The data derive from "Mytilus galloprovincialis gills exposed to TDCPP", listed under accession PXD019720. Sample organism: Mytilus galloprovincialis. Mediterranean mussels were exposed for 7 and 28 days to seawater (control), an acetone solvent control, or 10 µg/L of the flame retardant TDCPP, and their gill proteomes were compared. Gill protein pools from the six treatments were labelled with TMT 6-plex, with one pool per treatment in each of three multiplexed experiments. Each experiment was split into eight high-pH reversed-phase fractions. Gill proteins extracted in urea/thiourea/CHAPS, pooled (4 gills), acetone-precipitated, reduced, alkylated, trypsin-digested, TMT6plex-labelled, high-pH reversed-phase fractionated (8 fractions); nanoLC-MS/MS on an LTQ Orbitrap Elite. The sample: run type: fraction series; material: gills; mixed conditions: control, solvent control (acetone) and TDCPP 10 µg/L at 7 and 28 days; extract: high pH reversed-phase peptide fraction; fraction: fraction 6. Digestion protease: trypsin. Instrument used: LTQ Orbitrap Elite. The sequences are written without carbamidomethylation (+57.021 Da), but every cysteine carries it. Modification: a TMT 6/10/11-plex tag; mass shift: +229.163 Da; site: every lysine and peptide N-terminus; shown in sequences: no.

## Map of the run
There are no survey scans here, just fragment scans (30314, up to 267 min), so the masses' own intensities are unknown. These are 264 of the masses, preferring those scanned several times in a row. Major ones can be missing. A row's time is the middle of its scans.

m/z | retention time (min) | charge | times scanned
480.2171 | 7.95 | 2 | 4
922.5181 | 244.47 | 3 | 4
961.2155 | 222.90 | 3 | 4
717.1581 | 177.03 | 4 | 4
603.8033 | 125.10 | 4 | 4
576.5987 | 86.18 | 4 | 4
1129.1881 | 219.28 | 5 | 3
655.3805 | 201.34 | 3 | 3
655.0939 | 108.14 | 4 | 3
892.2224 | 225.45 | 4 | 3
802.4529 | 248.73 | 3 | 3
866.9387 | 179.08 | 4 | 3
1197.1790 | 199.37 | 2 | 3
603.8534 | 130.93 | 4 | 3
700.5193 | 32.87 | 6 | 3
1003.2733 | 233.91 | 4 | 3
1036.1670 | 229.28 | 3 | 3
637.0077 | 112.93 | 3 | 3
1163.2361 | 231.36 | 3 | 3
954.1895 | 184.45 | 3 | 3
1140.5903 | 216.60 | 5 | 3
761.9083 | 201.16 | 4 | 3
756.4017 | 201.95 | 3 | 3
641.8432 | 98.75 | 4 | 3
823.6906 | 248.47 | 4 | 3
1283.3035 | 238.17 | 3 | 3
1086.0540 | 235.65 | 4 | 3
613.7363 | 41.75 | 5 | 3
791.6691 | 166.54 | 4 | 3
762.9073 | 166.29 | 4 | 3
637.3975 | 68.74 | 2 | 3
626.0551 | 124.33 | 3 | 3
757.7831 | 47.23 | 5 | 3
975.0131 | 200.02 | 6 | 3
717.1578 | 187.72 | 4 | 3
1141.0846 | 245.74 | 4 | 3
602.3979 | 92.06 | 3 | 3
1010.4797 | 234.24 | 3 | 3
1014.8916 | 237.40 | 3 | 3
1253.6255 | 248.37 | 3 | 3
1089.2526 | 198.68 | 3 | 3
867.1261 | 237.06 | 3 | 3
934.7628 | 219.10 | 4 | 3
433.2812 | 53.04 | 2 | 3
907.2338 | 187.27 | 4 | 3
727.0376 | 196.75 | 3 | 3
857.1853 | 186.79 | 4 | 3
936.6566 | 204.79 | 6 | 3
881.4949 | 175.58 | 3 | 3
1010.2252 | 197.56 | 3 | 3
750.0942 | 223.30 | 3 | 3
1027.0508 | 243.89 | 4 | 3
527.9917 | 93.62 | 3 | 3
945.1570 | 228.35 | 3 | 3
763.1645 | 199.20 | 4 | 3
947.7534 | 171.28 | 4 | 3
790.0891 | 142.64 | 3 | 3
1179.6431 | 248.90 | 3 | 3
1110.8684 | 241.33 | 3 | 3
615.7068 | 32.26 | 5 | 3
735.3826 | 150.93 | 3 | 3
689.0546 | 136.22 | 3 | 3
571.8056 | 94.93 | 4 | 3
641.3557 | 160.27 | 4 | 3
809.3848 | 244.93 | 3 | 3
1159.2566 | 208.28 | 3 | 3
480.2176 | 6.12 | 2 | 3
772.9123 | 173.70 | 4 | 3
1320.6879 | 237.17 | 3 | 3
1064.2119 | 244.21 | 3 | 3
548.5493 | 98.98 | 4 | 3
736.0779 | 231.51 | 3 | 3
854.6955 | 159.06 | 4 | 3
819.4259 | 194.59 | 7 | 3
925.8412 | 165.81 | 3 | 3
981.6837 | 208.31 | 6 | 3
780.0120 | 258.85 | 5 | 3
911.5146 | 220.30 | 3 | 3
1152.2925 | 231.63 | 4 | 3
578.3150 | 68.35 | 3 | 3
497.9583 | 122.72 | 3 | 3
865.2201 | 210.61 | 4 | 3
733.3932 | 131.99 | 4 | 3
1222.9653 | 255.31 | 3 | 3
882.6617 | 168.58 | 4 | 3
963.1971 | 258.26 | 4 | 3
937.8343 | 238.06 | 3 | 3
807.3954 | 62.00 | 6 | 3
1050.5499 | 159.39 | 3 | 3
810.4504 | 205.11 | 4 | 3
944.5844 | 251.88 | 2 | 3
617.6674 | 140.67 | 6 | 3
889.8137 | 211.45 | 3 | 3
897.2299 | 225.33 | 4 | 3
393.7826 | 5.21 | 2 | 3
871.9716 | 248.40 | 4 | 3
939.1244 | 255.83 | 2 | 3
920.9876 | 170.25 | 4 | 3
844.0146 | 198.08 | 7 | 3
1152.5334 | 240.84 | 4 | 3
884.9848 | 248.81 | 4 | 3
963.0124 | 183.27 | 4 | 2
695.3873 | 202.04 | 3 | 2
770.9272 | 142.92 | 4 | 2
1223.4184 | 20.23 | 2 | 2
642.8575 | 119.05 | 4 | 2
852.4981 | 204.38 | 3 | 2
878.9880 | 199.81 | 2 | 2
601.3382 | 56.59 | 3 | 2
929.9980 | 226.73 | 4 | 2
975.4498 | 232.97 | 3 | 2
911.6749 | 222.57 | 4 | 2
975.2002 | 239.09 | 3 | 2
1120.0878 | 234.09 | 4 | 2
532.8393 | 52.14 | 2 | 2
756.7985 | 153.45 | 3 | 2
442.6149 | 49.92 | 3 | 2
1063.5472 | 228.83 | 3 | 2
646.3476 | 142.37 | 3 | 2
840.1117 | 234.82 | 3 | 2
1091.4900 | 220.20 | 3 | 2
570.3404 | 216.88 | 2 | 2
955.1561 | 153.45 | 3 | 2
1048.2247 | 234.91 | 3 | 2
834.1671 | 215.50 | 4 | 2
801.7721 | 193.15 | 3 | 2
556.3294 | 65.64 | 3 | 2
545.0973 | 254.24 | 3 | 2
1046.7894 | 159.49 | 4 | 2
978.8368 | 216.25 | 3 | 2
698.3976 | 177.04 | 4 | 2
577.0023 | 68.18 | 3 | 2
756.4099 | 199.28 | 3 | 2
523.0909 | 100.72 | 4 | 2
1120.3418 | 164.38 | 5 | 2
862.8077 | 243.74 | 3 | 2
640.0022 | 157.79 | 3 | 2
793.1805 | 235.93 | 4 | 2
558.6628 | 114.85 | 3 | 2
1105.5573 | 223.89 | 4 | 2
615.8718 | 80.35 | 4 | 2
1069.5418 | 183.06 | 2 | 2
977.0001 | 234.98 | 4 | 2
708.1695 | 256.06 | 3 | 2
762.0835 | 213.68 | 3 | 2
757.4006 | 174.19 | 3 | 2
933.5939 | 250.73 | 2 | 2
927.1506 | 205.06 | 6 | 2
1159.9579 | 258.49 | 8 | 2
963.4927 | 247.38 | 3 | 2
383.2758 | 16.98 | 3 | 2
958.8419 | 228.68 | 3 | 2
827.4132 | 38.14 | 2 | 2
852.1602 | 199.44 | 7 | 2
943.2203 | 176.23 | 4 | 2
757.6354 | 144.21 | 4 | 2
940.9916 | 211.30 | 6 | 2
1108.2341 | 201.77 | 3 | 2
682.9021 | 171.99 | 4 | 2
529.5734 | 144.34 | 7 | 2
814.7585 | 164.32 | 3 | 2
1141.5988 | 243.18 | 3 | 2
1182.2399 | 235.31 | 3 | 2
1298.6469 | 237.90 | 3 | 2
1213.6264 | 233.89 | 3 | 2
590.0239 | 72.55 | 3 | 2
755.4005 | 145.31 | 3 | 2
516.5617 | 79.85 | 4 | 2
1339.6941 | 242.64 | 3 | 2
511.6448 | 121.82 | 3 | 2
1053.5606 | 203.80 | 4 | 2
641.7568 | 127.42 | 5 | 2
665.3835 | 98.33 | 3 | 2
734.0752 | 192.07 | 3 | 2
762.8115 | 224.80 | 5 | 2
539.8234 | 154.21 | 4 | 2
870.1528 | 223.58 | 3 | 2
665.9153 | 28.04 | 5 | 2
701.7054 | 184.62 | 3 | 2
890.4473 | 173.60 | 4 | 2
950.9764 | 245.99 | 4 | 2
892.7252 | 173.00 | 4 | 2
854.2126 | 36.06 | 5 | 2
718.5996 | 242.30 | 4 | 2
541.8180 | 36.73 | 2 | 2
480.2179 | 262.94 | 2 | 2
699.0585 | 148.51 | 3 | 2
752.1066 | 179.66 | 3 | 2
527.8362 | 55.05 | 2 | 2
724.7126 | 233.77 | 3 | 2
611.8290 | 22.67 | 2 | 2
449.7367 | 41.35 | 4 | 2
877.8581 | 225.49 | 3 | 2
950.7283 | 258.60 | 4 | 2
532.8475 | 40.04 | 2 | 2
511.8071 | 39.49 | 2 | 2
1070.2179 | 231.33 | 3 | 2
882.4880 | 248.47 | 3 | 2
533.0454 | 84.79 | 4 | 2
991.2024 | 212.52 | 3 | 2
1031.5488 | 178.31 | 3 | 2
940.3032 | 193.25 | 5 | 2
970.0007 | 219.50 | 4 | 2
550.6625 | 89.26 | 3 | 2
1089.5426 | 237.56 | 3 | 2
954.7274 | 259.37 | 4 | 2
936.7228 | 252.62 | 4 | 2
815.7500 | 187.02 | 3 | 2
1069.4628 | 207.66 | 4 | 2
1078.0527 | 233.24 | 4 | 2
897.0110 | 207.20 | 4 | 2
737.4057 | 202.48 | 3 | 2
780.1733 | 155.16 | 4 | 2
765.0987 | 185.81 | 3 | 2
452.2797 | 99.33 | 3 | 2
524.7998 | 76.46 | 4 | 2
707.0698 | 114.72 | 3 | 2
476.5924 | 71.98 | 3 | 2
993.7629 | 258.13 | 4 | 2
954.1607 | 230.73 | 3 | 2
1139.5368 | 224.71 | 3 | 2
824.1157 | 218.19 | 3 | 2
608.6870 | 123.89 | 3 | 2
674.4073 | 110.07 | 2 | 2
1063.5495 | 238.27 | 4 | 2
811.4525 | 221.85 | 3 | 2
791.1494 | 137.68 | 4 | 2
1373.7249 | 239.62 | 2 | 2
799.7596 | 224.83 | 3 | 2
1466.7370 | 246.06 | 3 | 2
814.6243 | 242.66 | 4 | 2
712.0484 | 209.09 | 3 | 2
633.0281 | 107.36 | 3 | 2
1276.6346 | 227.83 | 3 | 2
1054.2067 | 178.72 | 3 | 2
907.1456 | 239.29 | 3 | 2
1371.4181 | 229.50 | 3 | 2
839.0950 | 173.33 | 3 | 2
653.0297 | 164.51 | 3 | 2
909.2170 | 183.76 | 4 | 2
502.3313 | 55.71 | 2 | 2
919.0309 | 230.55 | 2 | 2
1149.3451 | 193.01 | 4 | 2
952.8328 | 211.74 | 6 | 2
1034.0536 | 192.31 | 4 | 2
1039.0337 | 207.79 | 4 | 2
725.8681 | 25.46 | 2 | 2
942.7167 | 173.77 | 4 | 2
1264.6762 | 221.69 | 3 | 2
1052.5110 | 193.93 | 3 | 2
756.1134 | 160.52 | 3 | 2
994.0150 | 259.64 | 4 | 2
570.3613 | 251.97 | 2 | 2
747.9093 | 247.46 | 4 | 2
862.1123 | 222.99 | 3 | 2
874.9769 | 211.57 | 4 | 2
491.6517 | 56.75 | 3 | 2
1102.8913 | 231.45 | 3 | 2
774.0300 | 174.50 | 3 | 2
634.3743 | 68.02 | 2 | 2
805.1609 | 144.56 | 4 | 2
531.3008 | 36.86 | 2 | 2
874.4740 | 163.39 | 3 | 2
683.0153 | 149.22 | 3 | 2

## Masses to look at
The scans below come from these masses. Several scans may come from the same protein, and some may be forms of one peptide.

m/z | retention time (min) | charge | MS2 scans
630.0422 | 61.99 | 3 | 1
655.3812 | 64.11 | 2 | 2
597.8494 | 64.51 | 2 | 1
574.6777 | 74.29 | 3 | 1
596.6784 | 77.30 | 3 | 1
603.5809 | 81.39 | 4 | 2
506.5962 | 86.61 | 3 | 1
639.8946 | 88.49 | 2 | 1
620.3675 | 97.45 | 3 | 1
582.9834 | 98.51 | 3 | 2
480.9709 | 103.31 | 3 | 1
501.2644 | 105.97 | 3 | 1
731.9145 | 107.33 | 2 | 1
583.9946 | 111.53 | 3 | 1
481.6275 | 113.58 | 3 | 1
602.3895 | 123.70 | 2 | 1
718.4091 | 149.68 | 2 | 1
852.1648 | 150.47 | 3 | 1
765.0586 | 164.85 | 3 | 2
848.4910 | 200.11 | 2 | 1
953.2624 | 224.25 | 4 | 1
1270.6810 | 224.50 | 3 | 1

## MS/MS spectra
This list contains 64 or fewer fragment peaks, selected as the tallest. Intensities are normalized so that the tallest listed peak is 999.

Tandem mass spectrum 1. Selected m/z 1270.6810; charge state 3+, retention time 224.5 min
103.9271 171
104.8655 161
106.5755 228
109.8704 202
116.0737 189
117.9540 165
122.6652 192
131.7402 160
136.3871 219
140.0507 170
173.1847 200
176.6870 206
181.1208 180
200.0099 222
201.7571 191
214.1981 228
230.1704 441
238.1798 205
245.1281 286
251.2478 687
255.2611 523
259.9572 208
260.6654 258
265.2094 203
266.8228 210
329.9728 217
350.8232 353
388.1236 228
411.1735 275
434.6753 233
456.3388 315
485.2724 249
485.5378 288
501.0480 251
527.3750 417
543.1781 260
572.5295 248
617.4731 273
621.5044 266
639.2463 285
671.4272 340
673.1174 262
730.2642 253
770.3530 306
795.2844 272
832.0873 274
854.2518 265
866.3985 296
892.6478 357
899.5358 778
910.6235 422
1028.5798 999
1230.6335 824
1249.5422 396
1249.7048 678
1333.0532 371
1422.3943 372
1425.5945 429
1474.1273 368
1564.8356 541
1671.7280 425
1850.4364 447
Candidates:
#1 LLASGLDESDQTAVDQFLLSLDGTENKDK (0.90)
Source protein: Enolase (MGAL_10B060766, A0A8B6C2P9)
Marked peaks:
- 1028.58: b8
- 1230.63: b10
- 899.54: b7
- 1249.70: y7
- 1564.84: y10
- 230.17: tag ion
- 527.38: b3
- 671.43: b5
- 456.34: b2

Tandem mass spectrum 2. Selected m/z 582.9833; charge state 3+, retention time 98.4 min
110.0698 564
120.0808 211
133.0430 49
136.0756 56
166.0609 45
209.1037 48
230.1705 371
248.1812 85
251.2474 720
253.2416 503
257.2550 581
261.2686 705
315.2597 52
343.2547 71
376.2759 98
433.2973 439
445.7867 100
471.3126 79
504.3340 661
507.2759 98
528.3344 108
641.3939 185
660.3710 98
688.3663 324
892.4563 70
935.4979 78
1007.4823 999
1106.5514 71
Candidates:
#1 LGAGCFGDVHAGK (0.99)
Source protein: Tyrosine-protein kinase (MGAL_10B062875, A0A8B6HGT8)
Marked peaks:
- 1007.48: b8
- 504.33: y3
- 110.07: Imm-H
- 433.30: y2
- 230.17: tag ion
- 688.37: b5
- 120.08: Imm-F
- 641.39: y4
- 528.33: b4
- 376.28: y1
- 660.37: a5
- 471.31: b3
- 1106.55: b9
- 343.25: b1
- 892.46: b7
- 315.26: a1
- 133.04: Imm-C(cam)
- 209.10: int(HA)

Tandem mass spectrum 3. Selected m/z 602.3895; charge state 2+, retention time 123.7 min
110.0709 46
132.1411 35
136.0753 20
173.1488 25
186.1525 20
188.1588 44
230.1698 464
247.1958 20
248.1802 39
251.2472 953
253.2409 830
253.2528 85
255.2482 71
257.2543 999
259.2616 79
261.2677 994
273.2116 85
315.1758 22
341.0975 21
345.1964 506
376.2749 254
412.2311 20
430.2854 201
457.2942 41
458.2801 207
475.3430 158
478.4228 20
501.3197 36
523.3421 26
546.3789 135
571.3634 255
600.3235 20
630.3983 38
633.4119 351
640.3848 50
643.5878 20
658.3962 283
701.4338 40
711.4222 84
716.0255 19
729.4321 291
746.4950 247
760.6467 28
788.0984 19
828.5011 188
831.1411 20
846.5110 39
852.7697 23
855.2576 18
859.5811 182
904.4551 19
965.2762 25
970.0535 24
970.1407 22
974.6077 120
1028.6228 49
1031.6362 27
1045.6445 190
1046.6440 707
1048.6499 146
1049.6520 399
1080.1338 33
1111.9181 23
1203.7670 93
Candidates:
#1 DILSAVK (0.99)
Source protein: Annexin (MGAL_10B036315, A0A8B6HKX6)
Marked peaks:
- 345.20: b1
- 230.17: tag ion
- 633.41: y4
- 729.43: b5
- 658.40: b4
- 571.36: b3
- 376.27: y1
- 746.50: y5
- 458.28: b2
- 430.29: a2
- 828.50: b6
- 859.58: y6
- 475.34: y2
- 546.38: y3
- 1203.77: parent
- 711.42: b5-H2O
- 640.38: b4-H2O
- 701.43: a5
- 630.40: a4

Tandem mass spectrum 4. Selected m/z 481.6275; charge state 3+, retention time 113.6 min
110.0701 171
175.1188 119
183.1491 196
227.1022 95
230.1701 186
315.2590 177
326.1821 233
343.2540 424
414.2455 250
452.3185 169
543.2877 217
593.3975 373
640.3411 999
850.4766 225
Candidates:
#1 IHIPLPEAPAR (0.99)
Source protein: vesicle-fusing ATPase (MGAL_10B041428, A0A8B6GF72)
Marked peaks:
- 640.34: y6
- 343.25: b1
- 593.40: b3
- 414.25: y4
- 326.18: y3-NH3
- 850.48: y8
- 543.29: y5
- 230.17: tag ion
- 315.26: a1
- 110.07: Imm-H
- 452.32: a2
- 175.12: y1
- 227.10: int(PE)

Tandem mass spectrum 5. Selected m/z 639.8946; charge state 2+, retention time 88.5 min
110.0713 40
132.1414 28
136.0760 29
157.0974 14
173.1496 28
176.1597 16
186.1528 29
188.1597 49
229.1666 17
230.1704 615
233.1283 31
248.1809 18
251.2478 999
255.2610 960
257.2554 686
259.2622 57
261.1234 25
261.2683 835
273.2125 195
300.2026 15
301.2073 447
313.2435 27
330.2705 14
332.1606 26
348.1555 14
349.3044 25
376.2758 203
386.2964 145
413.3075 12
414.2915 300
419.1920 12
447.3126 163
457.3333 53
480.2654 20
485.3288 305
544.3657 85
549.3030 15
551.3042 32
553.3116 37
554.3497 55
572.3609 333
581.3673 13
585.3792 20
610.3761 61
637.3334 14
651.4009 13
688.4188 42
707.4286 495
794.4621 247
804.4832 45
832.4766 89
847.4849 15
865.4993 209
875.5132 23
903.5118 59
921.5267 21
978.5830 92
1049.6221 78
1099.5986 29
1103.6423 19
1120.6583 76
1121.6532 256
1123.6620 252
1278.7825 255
Candidates:
#1 AIASPYAK (0.99)
Source protein: Acetyltransferase component of pyruvate dehydrogenase complex (MGAL_10B087080, A0A8B6D7A5)
Marked peaks:
- 230.17: tag ion
- 707.43: y4
- 301.21: b1
- 572.36: b4
- 485.33: b3
- 414.29: b2
- 1278.78: parent
- 794.46: y5
- 865.50: y6
- 376.28: y1
- 273.21: a1
- 447.31: y2
- 386.30: a2
- 978.58: y7
- 832.48: b6
- 544.37: a4
- 610.38: y3
- 903.51: b7
- 554.35: b4-H2O
- 457.33: a3
- 804.48: a6
- 136.08: Imm-Y
- 332.16: int(PYA)
- 875.51: a7
- 847.48: y6-H2O
- 348.16: int(SPY)
- 651.40: b5-H2O
- 419.19: int(ASPY)

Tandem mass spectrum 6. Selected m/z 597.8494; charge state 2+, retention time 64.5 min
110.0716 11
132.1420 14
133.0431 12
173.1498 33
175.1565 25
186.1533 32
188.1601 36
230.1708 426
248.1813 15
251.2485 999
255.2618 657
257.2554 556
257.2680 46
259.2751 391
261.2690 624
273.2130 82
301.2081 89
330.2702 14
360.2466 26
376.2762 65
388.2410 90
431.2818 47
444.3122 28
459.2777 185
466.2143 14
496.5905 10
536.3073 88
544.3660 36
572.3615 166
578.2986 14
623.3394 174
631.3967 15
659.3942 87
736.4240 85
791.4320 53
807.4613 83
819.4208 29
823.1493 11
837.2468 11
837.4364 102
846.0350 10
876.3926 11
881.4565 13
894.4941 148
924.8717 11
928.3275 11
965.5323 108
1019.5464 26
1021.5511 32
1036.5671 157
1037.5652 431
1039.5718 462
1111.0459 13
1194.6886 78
Candidates:
#1 ASALSCK (0.99)
Source protein: Acetyltransferase component of pyruvate dehydrogenase complex (MGAL_10B087080, A0A8B6D7A5)
Marked peaks:
- 230.17: tag ion
- 459.28: b3
- 623.34: y3
- 572.36: b4
- 894.49: y6
- 388.24: b2
- 301.21: b1
- 536.31: y2
- 659.39: b5
- 736.42: y4
- 807.46: y5
- 273.21: a1
- 1194.69: parent
- 376.28: y1
- 791.43: a6
- 431.28: a3
- 544.37: a4
- 819.42: b6
- 360.25: a2
- 631.40: a5
- 133.04: Imm-C(cam)

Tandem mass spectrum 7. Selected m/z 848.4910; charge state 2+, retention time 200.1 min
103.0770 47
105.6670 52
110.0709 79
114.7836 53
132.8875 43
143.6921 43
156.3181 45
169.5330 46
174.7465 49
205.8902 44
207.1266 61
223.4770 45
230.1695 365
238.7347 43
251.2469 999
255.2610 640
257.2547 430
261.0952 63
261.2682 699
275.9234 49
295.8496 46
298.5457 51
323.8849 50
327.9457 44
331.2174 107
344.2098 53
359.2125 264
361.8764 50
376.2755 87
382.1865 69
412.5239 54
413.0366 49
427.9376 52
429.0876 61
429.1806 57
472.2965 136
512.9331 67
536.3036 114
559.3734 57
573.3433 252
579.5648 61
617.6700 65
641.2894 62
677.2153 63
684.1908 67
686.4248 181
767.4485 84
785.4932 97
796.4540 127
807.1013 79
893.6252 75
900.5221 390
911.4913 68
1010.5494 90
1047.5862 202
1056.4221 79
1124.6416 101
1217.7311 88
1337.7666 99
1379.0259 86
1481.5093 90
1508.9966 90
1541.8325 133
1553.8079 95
Candidates:
#1 ELTLVDFLCK (0.99)
Source protein: Dynein heavy chain, axonemal (MGAL_10B033360, A0A8B6BDQ5)
Marked peaks:
- 900.52: b6
- 230.17: tag ion
- 359.21: b1
- 573.34: b3
- 1047.59: b7
- 686.42: b4
- 472.30: b2
- 796.45: y4
- 536.30: y2
- 331.22: a1
- 1337.77: y9
- 785.49: b5
- 1010.55: y6
- 376.28: y1
- 911.49: y5

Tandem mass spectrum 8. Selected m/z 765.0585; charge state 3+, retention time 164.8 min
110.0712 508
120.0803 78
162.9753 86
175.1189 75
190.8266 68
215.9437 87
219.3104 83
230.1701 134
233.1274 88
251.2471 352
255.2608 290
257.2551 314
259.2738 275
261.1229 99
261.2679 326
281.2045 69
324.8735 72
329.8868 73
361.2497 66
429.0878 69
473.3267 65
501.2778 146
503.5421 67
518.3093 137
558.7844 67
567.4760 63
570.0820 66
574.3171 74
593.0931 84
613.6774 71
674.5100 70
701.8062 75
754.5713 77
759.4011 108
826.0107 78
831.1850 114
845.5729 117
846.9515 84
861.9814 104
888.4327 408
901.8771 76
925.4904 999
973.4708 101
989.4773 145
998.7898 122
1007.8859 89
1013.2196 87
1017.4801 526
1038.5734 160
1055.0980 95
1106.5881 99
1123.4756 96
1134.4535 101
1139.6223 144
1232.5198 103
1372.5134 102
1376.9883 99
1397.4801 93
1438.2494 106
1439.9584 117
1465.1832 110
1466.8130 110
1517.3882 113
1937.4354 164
Candidates:
#1 GTWGQEEHTIPYFPFVR (0.99)
Source protein: Galectin (MGAL_10B084920, A0A8B6FSB2)
Marked peaks:
- 925.49: y7
- 1017.48: b7
- 110.07: Imm-H
- 888.43: b6
- 1038.57: y8
- 501.28: y4-NH3
- 1139.62: y9
- 518.31: y4
- 230.17: tag ion
- 759.40: b5
- 120.08: Imm-F
- 175.12: y1
- 574.32: b3

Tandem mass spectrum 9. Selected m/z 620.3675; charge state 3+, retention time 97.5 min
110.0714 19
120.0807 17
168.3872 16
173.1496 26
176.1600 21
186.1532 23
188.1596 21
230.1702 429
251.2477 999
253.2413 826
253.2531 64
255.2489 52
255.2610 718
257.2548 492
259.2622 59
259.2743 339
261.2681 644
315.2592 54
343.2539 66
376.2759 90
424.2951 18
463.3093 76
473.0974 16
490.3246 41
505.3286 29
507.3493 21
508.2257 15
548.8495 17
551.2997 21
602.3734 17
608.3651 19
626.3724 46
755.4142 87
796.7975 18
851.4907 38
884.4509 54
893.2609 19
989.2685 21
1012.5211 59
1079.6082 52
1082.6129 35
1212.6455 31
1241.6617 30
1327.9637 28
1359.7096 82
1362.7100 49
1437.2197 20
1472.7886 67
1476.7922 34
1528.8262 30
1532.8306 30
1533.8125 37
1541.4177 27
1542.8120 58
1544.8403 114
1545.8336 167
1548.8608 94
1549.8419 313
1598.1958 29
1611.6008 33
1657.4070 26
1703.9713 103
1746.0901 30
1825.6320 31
Candidates:
#1 IFKQEEYSK (0.90)
Source protein: CCDC81 HU domain-containing protein (MGAL_10B040399, A0A8B6F3E2)
Marked peaks:
- 230.17: tag ion
- 376.28: y1
- 755.41: y4
- 463.31: y2
- 343.25: b1
- 1012.52: y6
- 884.45: y5
- 315.26: a1
- 626.37: y3
- 490.32: b2
- 608.37: y3-H2O
- 424.30: b3^2
- 120.08: Imm-F

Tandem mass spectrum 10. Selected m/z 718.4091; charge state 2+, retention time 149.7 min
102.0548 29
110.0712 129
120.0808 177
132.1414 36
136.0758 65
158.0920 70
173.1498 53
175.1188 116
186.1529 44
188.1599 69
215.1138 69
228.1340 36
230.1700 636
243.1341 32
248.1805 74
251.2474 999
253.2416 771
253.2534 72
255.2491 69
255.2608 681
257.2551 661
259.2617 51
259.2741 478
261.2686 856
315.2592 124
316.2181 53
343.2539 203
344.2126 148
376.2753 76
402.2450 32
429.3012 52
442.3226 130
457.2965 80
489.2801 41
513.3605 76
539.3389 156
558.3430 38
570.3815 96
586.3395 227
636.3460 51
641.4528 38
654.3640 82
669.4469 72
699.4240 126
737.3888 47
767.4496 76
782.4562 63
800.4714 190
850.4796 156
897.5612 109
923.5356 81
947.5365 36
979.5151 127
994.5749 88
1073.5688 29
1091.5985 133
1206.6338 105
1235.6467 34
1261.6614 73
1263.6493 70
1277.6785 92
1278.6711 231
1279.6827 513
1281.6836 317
Candidates:
#1 NLELTFSGIGR (0.99)
Source protein: CCDC81 HU domain-containing protein (MGAL_10B040399, A0A8B6F3E2)
Marked peaks:
- 230.17: tag ion
- 586.34: b3
- 800.47: b5
- 120.08: Imm-F
- 850.48: y8
- 344.21: b1
- 1091.60: b8
- 979.52: y9
- 699.42: b4
- 175.12: y1
- 457.30: b2
- 158.09: y1-NH3
- 215.11: y2-NH3
- 782.46: b5-H2O
- 316.22: a1
- 429.30: a2
- 636.35: y6
- 737.39: y7
- 489.28: y5
- 558.34: a3
- 947.54: b6
- 402.25: y4
- 102.05: Imm-E

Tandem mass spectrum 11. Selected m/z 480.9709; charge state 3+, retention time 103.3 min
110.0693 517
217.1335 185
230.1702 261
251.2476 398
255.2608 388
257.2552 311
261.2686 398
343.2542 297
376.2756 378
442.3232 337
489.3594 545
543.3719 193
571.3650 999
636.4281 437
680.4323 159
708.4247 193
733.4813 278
Candidates:
#1 LVEHPFIK (0.99)
Source protein: mitogen-activated protein kinase kinase (MGAL_10B032708, A0A0C5PTA2)
Marked peaks:
- 571.37: b3
- 489.36: y2
- 110.07: Imm-H
- 636.43: y3
- 376.28: y1
- 442.32: b2
- 343.25: b1
- 733.48: y4
- 230.17: tag ion
- 708.42: b4
- 543.37: a3
- 680.43: a4

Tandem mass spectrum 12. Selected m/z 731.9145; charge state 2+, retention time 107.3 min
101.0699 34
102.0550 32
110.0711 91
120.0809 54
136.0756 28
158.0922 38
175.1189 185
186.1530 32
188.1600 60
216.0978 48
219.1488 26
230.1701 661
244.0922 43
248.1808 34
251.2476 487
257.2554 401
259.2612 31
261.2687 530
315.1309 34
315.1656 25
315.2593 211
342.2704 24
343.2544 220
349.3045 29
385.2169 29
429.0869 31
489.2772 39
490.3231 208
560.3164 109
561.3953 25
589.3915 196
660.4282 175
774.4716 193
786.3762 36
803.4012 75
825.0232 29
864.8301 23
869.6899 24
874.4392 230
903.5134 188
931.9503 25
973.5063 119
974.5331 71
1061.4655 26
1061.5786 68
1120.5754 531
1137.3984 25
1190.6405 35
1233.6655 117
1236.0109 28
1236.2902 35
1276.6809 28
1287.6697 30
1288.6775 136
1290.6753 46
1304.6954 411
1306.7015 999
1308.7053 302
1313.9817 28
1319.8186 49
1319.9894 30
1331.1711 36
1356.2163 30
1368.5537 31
Candidates:
#1 IFVANEASQVR (0.99)
Source protein: Cadherin domain-containing protein (MGAL_10B071601, A0A8B6GW69)
Marked peaks:
- 230.17: tag ion
- 1120.58: y10
- 874.44: y8
- 343.25: b1
- 315.26: a1
- 490.32: b2
- 589.39: b3
- 774.47: b5
- 903.51: b6
- 175.12: y1
- 660.43: b4
- 973.51: y9
- 560.32: y5
- 803.40: y7
- 1061.58: b8
- 120.08: Imm-F
- 489.28: y4
- 158.09: y1-NH3
- 786.38: y7-NH3
- 101.07: Imm-Q
- 315.13: int(ANE)
- 102.06: Imm-E
- 385.22: y3-NH3
- 561.40: a3
- 315.17: int(SQV)

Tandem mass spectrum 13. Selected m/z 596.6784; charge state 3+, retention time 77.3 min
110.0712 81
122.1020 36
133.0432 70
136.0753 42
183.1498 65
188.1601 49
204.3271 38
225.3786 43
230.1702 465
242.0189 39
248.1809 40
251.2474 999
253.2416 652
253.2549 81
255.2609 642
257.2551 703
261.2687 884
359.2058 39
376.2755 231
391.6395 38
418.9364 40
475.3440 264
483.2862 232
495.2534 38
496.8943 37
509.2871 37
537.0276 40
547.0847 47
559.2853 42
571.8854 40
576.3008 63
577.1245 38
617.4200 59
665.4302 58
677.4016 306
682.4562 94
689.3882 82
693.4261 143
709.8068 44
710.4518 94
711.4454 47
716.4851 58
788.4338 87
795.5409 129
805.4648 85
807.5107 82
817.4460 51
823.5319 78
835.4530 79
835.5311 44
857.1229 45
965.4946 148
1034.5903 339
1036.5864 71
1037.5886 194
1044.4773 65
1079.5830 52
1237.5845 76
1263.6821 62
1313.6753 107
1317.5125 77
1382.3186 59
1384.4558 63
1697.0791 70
Candidates:
#1 RNPLICQSDVK (0.99)
Source protein: Uncharacterized protein (AM593_03328, A0A3L5TSG4)
Marked peaks:
- 230.17: tag ion
- 677.40: y4
- 475.34: y2
- 483.29: b2-NH3
- 376.28: y1
- 965.49: y6
- 693.43: b4-NH3
- 795.54: a5
- 1313.68: b9
- 682.46: a4
- 710.45: b4
- 788.43: y5-NH3
- 805.46: y5
- 823.53: b5
- 133.04: Imm-C(cam)

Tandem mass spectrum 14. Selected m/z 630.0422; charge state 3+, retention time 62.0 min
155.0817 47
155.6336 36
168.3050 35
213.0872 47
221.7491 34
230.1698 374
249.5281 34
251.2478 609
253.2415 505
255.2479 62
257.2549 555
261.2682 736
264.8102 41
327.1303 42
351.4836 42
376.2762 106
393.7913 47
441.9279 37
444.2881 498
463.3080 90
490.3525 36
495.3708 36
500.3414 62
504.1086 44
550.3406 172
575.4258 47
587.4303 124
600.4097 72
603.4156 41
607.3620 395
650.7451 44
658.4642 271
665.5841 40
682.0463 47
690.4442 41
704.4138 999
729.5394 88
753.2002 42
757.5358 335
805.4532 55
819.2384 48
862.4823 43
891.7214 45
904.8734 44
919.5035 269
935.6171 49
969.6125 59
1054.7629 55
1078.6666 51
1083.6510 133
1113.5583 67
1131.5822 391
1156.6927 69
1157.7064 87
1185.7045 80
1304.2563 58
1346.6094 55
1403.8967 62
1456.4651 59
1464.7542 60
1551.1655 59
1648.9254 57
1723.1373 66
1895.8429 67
Candidates:
#1 KAVPDGGTPGSSK (0.99)
Source protein: vesicle-fusing ATPase (MGAL_10B041428, A0A8B6GF72)
Marked peaks:
- 704.41: y5
- 607.36: y4
- 1131.58: y10
- 230.17: tag ion
- 757.54: b3
- 658.46: b2
- 919.50: y8
- 550.34: y3
- 1083.65: b7
- 587.43: b1
- 376.28: y1
- 463.31: y2
- 729.54: a3
- 969.61: b5
- 805.45: y6
- 862.48: y7
- 327.13: int(PDGG)

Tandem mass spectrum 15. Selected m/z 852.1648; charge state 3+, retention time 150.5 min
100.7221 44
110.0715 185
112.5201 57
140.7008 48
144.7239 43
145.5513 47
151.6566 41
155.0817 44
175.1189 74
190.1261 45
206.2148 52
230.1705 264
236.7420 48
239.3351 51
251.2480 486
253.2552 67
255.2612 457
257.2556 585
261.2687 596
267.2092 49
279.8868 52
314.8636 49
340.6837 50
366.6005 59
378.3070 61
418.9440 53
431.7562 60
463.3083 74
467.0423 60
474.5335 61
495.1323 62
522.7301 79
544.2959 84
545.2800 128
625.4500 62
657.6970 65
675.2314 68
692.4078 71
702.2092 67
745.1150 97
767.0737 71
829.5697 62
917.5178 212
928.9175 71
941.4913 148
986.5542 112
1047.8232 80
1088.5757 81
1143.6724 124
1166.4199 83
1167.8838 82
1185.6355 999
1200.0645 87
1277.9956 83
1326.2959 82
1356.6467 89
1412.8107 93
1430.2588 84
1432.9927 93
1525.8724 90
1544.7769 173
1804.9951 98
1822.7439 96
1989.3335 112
Candidates:
#1 EADKQLLLPGNPQGTFLVR (0.90)
Source protein: Tyrosine-protein kinase (MGAL_10B062875, A0A8B6HGT8)
Marked peaks:
- 1185.64: y11
- 230.17: tag ion
- 917.52: y8
- 545.28: b3
- 1143.67: b6
- 1088.58: y10
- 175.12: y1
- 692.41: y6

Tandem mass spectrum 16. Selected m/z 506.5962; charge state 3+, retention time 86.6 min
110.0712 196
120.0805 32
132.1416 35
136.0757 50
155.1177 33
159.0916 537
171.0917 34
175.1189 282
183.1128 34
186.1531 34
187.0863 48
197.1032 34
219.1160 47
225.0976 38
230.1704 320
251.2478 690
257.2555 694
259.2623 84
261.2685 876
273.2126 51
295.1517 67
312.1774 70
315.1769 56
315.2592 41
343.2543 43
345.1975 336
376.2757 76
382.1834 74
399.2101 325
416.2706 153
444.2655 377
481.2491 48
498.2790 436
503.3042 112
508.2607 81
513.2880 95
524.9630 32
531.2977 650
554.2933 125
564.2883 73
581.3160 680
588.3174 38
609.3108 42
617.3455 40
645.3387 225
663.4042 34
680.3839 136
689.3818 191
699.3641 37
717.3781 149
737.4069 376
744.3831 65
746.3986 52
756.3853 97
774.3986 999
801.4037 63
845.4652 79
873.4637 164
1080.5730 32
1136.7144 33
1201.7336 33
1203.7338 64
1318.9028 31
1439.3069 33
Candidates:
#1 DVSWGVM[+15.9949]VSHR (0.99)
Source protein: Enolase (MGAL_10B060766, A0A8B6C2P9)
Marked peaks:
- 774.40: b5
- 581.32: y5-CH4SO
- 531.30: b3
- 159.09: Imm-W
- 498.28: y4
- 444.27: b2
- 737.41: y7-CH4SO
- 345.20: b1
- 399.21: y3
- 230.17: tag ion
- 175.12: y1
- 110.07: Imm-H
- 689.38: a4
- 873.46: b6
- 416.27: a2
- 717.38: b4
- 680.38: y6-CH4SO
- 503.30: a3
- 756.39: b5-H2O
- 513.29: b3-H2O
- 382.18: y3-NH3
- 312.18: y2
- 295.15: y2-NH3
- 744.38: y6
- 801.40: y7
- 746.40: a5
- 481.25: y4-NH3
- 225.10: int(SH)
- 699.36: b4-H2O
- 197.10: int(SH-CO)

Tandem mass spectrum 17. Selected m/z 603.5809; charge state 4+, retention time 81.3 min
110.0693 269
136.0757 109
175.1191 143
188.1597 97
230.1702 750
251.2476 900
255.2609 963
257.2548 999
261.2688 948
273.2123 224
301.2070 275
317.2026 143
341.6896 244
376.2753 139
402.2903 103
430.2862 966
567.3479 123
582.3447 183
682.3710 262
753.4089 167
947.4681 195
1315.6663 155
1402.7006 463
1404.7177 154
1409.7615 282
Candidates:
#1 SLHDAVSSETSGDYKK (0.90)
Source protein: Annexin (MGAL_10B036315, A0A8B6HKX6)
Marked peaks:
- 430.29: b2
- 230.17: tag ion
- 110.07: Imm-H
- 682.37: b4
- 341.69: b4^2
- 753.41: b5
- 317.20: b1
- 376.28: y1
- 567.35: b3
- 136.08: Imm-Y
- 402.29: a2

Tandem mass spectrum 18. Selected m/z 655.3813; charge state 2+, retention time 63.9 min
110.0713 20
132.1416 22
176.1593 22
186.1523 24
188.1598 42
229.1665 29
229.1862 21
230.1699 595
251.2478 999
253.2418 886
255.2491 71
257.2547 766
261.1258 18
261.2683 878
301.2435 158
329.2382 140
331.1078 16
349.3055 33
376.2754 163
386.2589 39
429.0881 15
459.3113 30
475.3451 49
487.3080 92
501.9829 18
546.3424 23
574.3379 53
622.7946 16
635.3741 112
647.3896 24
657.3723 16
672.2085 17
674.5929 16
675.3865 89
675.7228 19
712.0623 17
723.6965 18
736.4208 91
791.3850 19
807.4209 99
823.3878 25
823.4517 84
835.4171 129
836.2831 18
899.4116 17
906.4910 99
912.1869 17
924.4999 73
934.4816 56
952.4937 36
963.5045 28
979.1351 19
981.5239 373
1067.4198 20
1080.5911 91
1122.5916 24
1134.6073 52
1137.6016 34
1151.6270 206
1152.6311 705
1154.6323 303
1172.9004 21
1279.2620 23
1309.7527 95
Candidates:
#1 VGSTTCVK (0.65)
#2 VGSTCTVK (0.05)
#3 something else (0.30)
Marked peaks, taking the likeliest candidate:
- 230.17: tag ion
- 981.52: y7
- 376.28: y1
- 301.24: a1
- 329.24: b1
- 835.42: b6
- 635.37: y3
- 906.49: y6-H2O
- 807.42: a6
- 1309.75: parent
- 736.42: y4
- 675.39: b5
- 924.50: y6
- 934.48: b7
- 574.34: b4
- 475.35: y2
- 386.26: b2
- 963.50: y7-H2O
- 647.39: a5
- 546.34: a4
- 657.37: b5-H2O

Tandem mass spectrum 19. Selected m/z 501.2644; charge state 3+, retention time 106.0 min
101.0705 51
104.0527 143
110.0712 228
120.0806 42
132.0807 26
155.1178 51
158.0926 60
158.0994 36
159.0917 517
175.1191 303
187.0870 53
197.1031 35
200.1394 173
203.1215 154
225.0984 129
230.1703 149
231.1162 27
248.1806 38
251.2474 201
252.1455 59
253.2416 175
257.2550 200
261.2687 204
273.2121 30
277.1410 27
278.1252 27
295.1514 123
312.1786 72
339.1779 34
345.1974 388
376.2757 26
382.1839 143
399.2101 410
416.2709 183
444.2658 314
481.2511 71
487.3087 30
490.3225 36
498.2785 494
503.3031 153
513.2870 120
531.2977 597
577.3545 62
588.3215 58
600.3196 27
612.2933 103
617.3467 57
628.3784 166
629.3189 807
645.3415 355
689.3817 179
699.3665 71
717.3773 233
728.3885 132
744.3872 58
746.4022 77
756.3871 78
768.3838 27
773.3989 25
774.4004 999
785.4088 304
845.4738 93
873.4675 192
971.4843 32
Against scan 16, this peptide measures about 16.00 Da lighter. Shared peaks include scan 16's b3, b4, b5, b6, y1, y2, y3 and y4. Moved by the same mass: that scan's y6 to 728.39, y7 to 785.41.
Candidates:
#1 DVSWGVMVSHR (0.99)
Source protein: Enolase (MGAL_10B060766, A0A8B6C2P9)
Marked peaks:
- 774.40: b5
- 629.32: y5
- 531.30: b3
- 159.09: Imm-W
- 498.28: y4
- 399.21: y3
- 345.20: b1
- 444.27: b2
- 785.41: y7
- 175.12: y1
- 717.38: b4
- 110.07: Imm-H
- 873.47: b6
- 416.27: a2
- 689.38: a4
- 203.12: int(VM-CO)
- 503.30: a3
- 230.17: tag ion
- 104.05: Imm-M
- 382.18: y3-NH3
- 728.39: y6
- 225.10: int(SH)
- 295.15: y2-NH3
- 513.29: b3-H2O
- 612.29: y5-NH3
- 845.47: a6
- 756.39: b5-H2O
- 746.40: a5
- 312.18: y2
- 481.25: y4-NH3
- 699.37: b4-H2O
- 158.09: y1-NH3
- 197.10: int(SH-CO)
- 971.48: y8
- 768.38: y7-NH3
- 231.12: int(VM)

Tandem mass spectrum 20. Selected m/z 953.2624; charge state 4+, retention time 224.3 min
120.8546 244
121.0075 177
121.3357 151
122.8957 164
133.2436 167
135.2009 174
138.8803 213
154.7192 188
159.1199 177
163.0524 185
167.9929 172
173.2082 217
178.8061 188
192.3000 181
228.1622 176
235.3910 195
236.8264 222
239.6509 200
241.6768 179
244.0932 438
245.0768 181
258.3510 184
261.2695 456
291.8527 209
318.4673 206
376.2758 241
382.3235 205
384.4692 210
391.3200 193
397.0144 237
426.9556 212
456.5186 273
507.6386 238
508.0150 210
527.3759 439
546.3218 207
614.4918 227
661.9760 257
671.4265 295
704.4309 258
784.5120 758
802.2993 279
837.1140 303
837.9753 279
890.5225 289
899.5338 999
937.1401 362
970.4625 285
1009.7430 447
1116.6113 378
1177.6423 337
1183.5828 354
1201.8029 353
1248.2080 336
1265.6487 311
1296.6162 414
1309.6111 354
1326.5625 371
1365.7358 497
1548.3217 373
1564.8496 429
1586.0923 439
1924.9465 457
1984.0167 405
Same neutral mass as scan 1, in a different charge state and at about the same time. The peaks in common include that scan's b3, b5, b7 and y10.
Candidates:
#1 LLASGLDESDQTAVDQFLLSLDGTENKDK (0.90)
Source protein: Enolase (MGAL_10B060766, A0A8B6C2P9)
Marked peaks:
- 899.53: b7
- 784.51: b6
- 527.38: b3
- 1564.85: y10
- 671.43: b5
- 376.28: y1
- 546.32: y5^2

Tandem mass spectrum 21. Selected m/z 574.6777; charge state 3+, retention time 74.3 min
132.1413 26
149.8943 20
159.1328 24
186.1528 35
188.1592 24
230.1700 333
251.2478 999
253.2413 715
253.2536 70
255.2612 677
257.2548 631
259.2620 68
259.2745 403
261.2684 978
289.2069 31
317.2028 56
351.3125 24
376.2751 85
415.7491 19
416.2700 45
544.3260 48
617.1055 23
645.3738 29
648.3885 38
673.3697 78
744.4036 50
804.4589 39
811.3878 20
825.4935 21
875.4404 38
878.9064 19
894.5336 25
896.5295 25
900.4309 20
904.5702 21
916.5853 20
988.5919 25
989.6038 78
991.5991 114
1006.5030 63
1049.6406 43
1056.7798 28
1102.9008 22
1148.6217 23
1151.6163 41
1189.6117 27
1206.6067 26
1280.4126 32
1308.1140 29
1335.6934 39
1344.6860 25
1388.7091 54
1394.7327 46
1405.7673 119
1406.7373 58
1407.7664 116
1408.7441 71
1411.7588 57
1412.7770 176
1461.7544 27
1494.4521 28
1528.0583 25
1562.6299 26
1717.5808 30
Candidates:
#1 SVQEAMNKK (0.90)
Source protein: 6-phosphofructokinase (MGAL_10B043406, A0A8B6H991)
Marked peaks:
- 230.17: tag ion
- 376.28: y1
- 673.37: b4
- 317.20: b1
- 744.40: b5
- 544.33: b3
- 416.27: b2
- 1049.64: y5
- 875.44: b6
- 289.21: a1
- 645.37: y7-NH3^2

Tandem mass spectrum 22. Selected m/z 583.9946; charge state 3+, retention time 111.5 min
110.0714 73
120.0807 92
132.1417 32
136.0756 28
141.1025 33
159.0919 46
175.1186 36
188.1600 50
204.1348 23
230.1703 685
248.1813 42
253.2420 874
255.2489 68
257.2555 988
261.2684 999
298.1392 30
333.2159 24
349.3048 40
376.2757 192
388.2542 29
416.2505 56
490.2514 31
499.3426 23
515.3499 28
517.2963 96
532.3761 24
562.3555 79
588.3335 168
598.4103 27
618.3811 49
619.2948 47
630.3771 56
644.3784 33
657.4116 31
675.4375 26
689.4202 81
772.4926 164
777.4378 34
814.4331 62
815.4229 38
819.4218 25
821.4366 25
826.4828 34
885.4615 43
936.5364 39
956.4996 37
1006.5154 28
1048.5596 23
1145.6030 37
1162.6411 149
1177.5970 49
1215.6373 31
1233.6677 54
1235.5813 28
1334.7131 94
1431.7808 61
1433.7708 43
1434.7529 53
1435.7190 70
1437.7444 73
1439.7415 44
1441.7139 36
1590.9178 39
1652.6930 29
Candidates:
#1 WTAPEAAFDRK (0.99)
Source protein: Tyrosine-protein kinase (MGAL_10B062875, A0A8B6HGT8)
Marked peaks:
- 230.17: tag ion
- 376.28: y1
- 588.33: b3
- 1162.64: y8
- 517.30: b2
- 1334.71: y10
- 120.08: Imm-F
- 814.43: b5
- 630.38: y3-NH3
- 416.25: b1
- 1233.67: y9
- 159.09: Imm-W
- 885.46: b6
- 936.54: y6
- 1145.60: y8-NH3
- 956.50: b7
- 777.44: y4-NH3
- 298.14: int(APE)
- 388.25: a1
- 515.35: y2-NH3
- 532.38: y2
- 1048.56: y7-NH3

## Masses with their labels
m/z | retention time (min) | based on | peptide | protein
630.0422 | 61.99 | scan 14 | KAVPDGGTPGSSK | vesicle-fusing ATPase (A0A8B6GF72)
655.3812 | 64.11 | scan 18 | VGSTTCVK (uncertain) | -
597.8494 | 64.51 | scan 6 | ASALSCK | Acetyltransferase component of pyruvate dehydrogenase complex (A0A8B6D7A5)
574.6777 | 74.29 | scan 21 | SVQEAMNKK | 6-phosphofructokinase (A0A8B6H991)
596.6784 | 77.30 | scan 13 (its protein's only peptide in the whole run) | RNPLICQSDVK | Uncharacterized protein (A0A3L5TSG4) (rests on one peptide)
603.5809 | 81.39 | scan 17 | SLHDAVSSETSGDYKK | Annexin (A0A8B6HKX6)
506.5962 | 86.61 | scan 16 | DVSWGVM[+15.9949]VSHR | Enolase (A0A8B6C2P9)
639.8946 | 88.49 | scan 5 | AIASPYAK | Acetyltransferase component of pyruvate dehydrogenase complex (A0A8B6D7A5)
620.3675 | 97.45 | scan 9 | IFKQEEYSK | CCDC81 HU domain-containing protein (A0A8B6F3E2)
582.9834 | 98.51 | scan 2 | LGAGCFGDVHAGK | Tyrosine-protein kinase (A0A8B6HGT8)
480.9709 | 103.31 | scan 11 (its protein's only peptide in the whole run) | LVEHPFIK | mitogen-activated protein kinase kinase (A0A0C5PTA2) (rests on one peptide)
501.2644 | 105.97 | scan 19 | DVSWGVMVSHR | Enolase (A0A8B6C2P9)
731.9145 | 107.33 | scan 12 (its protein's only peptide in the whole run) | IFVANEASQVR | Cadherin domain-containing protein (A0A8B6GW69) (rests on one peptide)
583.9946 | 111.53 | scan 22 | WTAPEAAFDRK | Tyrosine-protein kinase (A0A8B6HGT8)
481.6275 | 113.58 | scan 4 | IHIPLPEAPAR | vesicle-fusing ATPase (A0A8B6GF72)
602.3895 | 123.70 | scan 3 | DILSAVK | Annexin (A0A8B6HKX6)
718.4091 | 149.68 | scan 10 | NLELTFSGIGR | CCDC81 HU domain-containing protein (A0A8B6F3E2)
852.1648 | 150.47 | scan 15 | EADKQLLLPGNPQGTFLVR | Tyrosine-protein kinase (A0A8B6HGT8)
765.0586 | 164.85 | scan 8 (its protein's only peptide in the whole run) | GTWGQEEHTIPYFPFVR | Galectin (A0A8B6FSB2) (rests on one peptide)
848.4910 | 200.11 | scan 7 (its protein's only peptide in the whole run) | ELTLVDFLCK | Dynein heavy chain, axonemal (A0A8B6BDQ5) (rests on one peptide)
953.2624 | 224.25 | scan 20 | LLASGLDESDQTAVDQFLLSLDGTENKDK | Enolase (A0A8B6C2P9)
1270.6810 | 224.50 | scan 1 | LLASGLDESDQTAVDQFLLSLDGTENKDK | Enolase (A0A8B6C2P9)

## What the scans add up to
- Scans 1, 16, 19 and 20: 2 peptides of Enolase (MGAL_10B060766, A0A8B6C2P9). These scans cover residues 77-105 and 363-373 of its 433 residues.
- Scans 2, 15 and 22: 3 peptides of Tyrosine-protein kinase (MGAL_10B062875, A0A8B6HGT8). These scans cover residues 130-148, 243-255 and 399-409 of its 511 residues.
- Scans 3 and 17: 2 peptides of Annexin (MGAL_10B036315, A0A8B6HKX6). These scans cover residues 135-141 and 210-225 of its 233 residues.
- Scans 4 and 14: 2 peptides of vesicle-fusing ATPase (MGAL_10B041428, A0A8B6GF72). These scans cover residues 96-108 and 312-322 of its 460 residues.
- Scans 5 and 6: 2 peptides of Acetyltransferase component of pyruvate dehydrogenase complex (MGAL_10B087080, A0A8B6D7A5). These scans cover residues 216-223 and 335-341 of its 501 residues.
- Scans 9 and 10: 2 peptides of CCDC81 HU domain-containing protein (MGAL_10B040399, A0A8B6F3E2). These scans cover residues 32-42 and 397-405 of its 704 residues.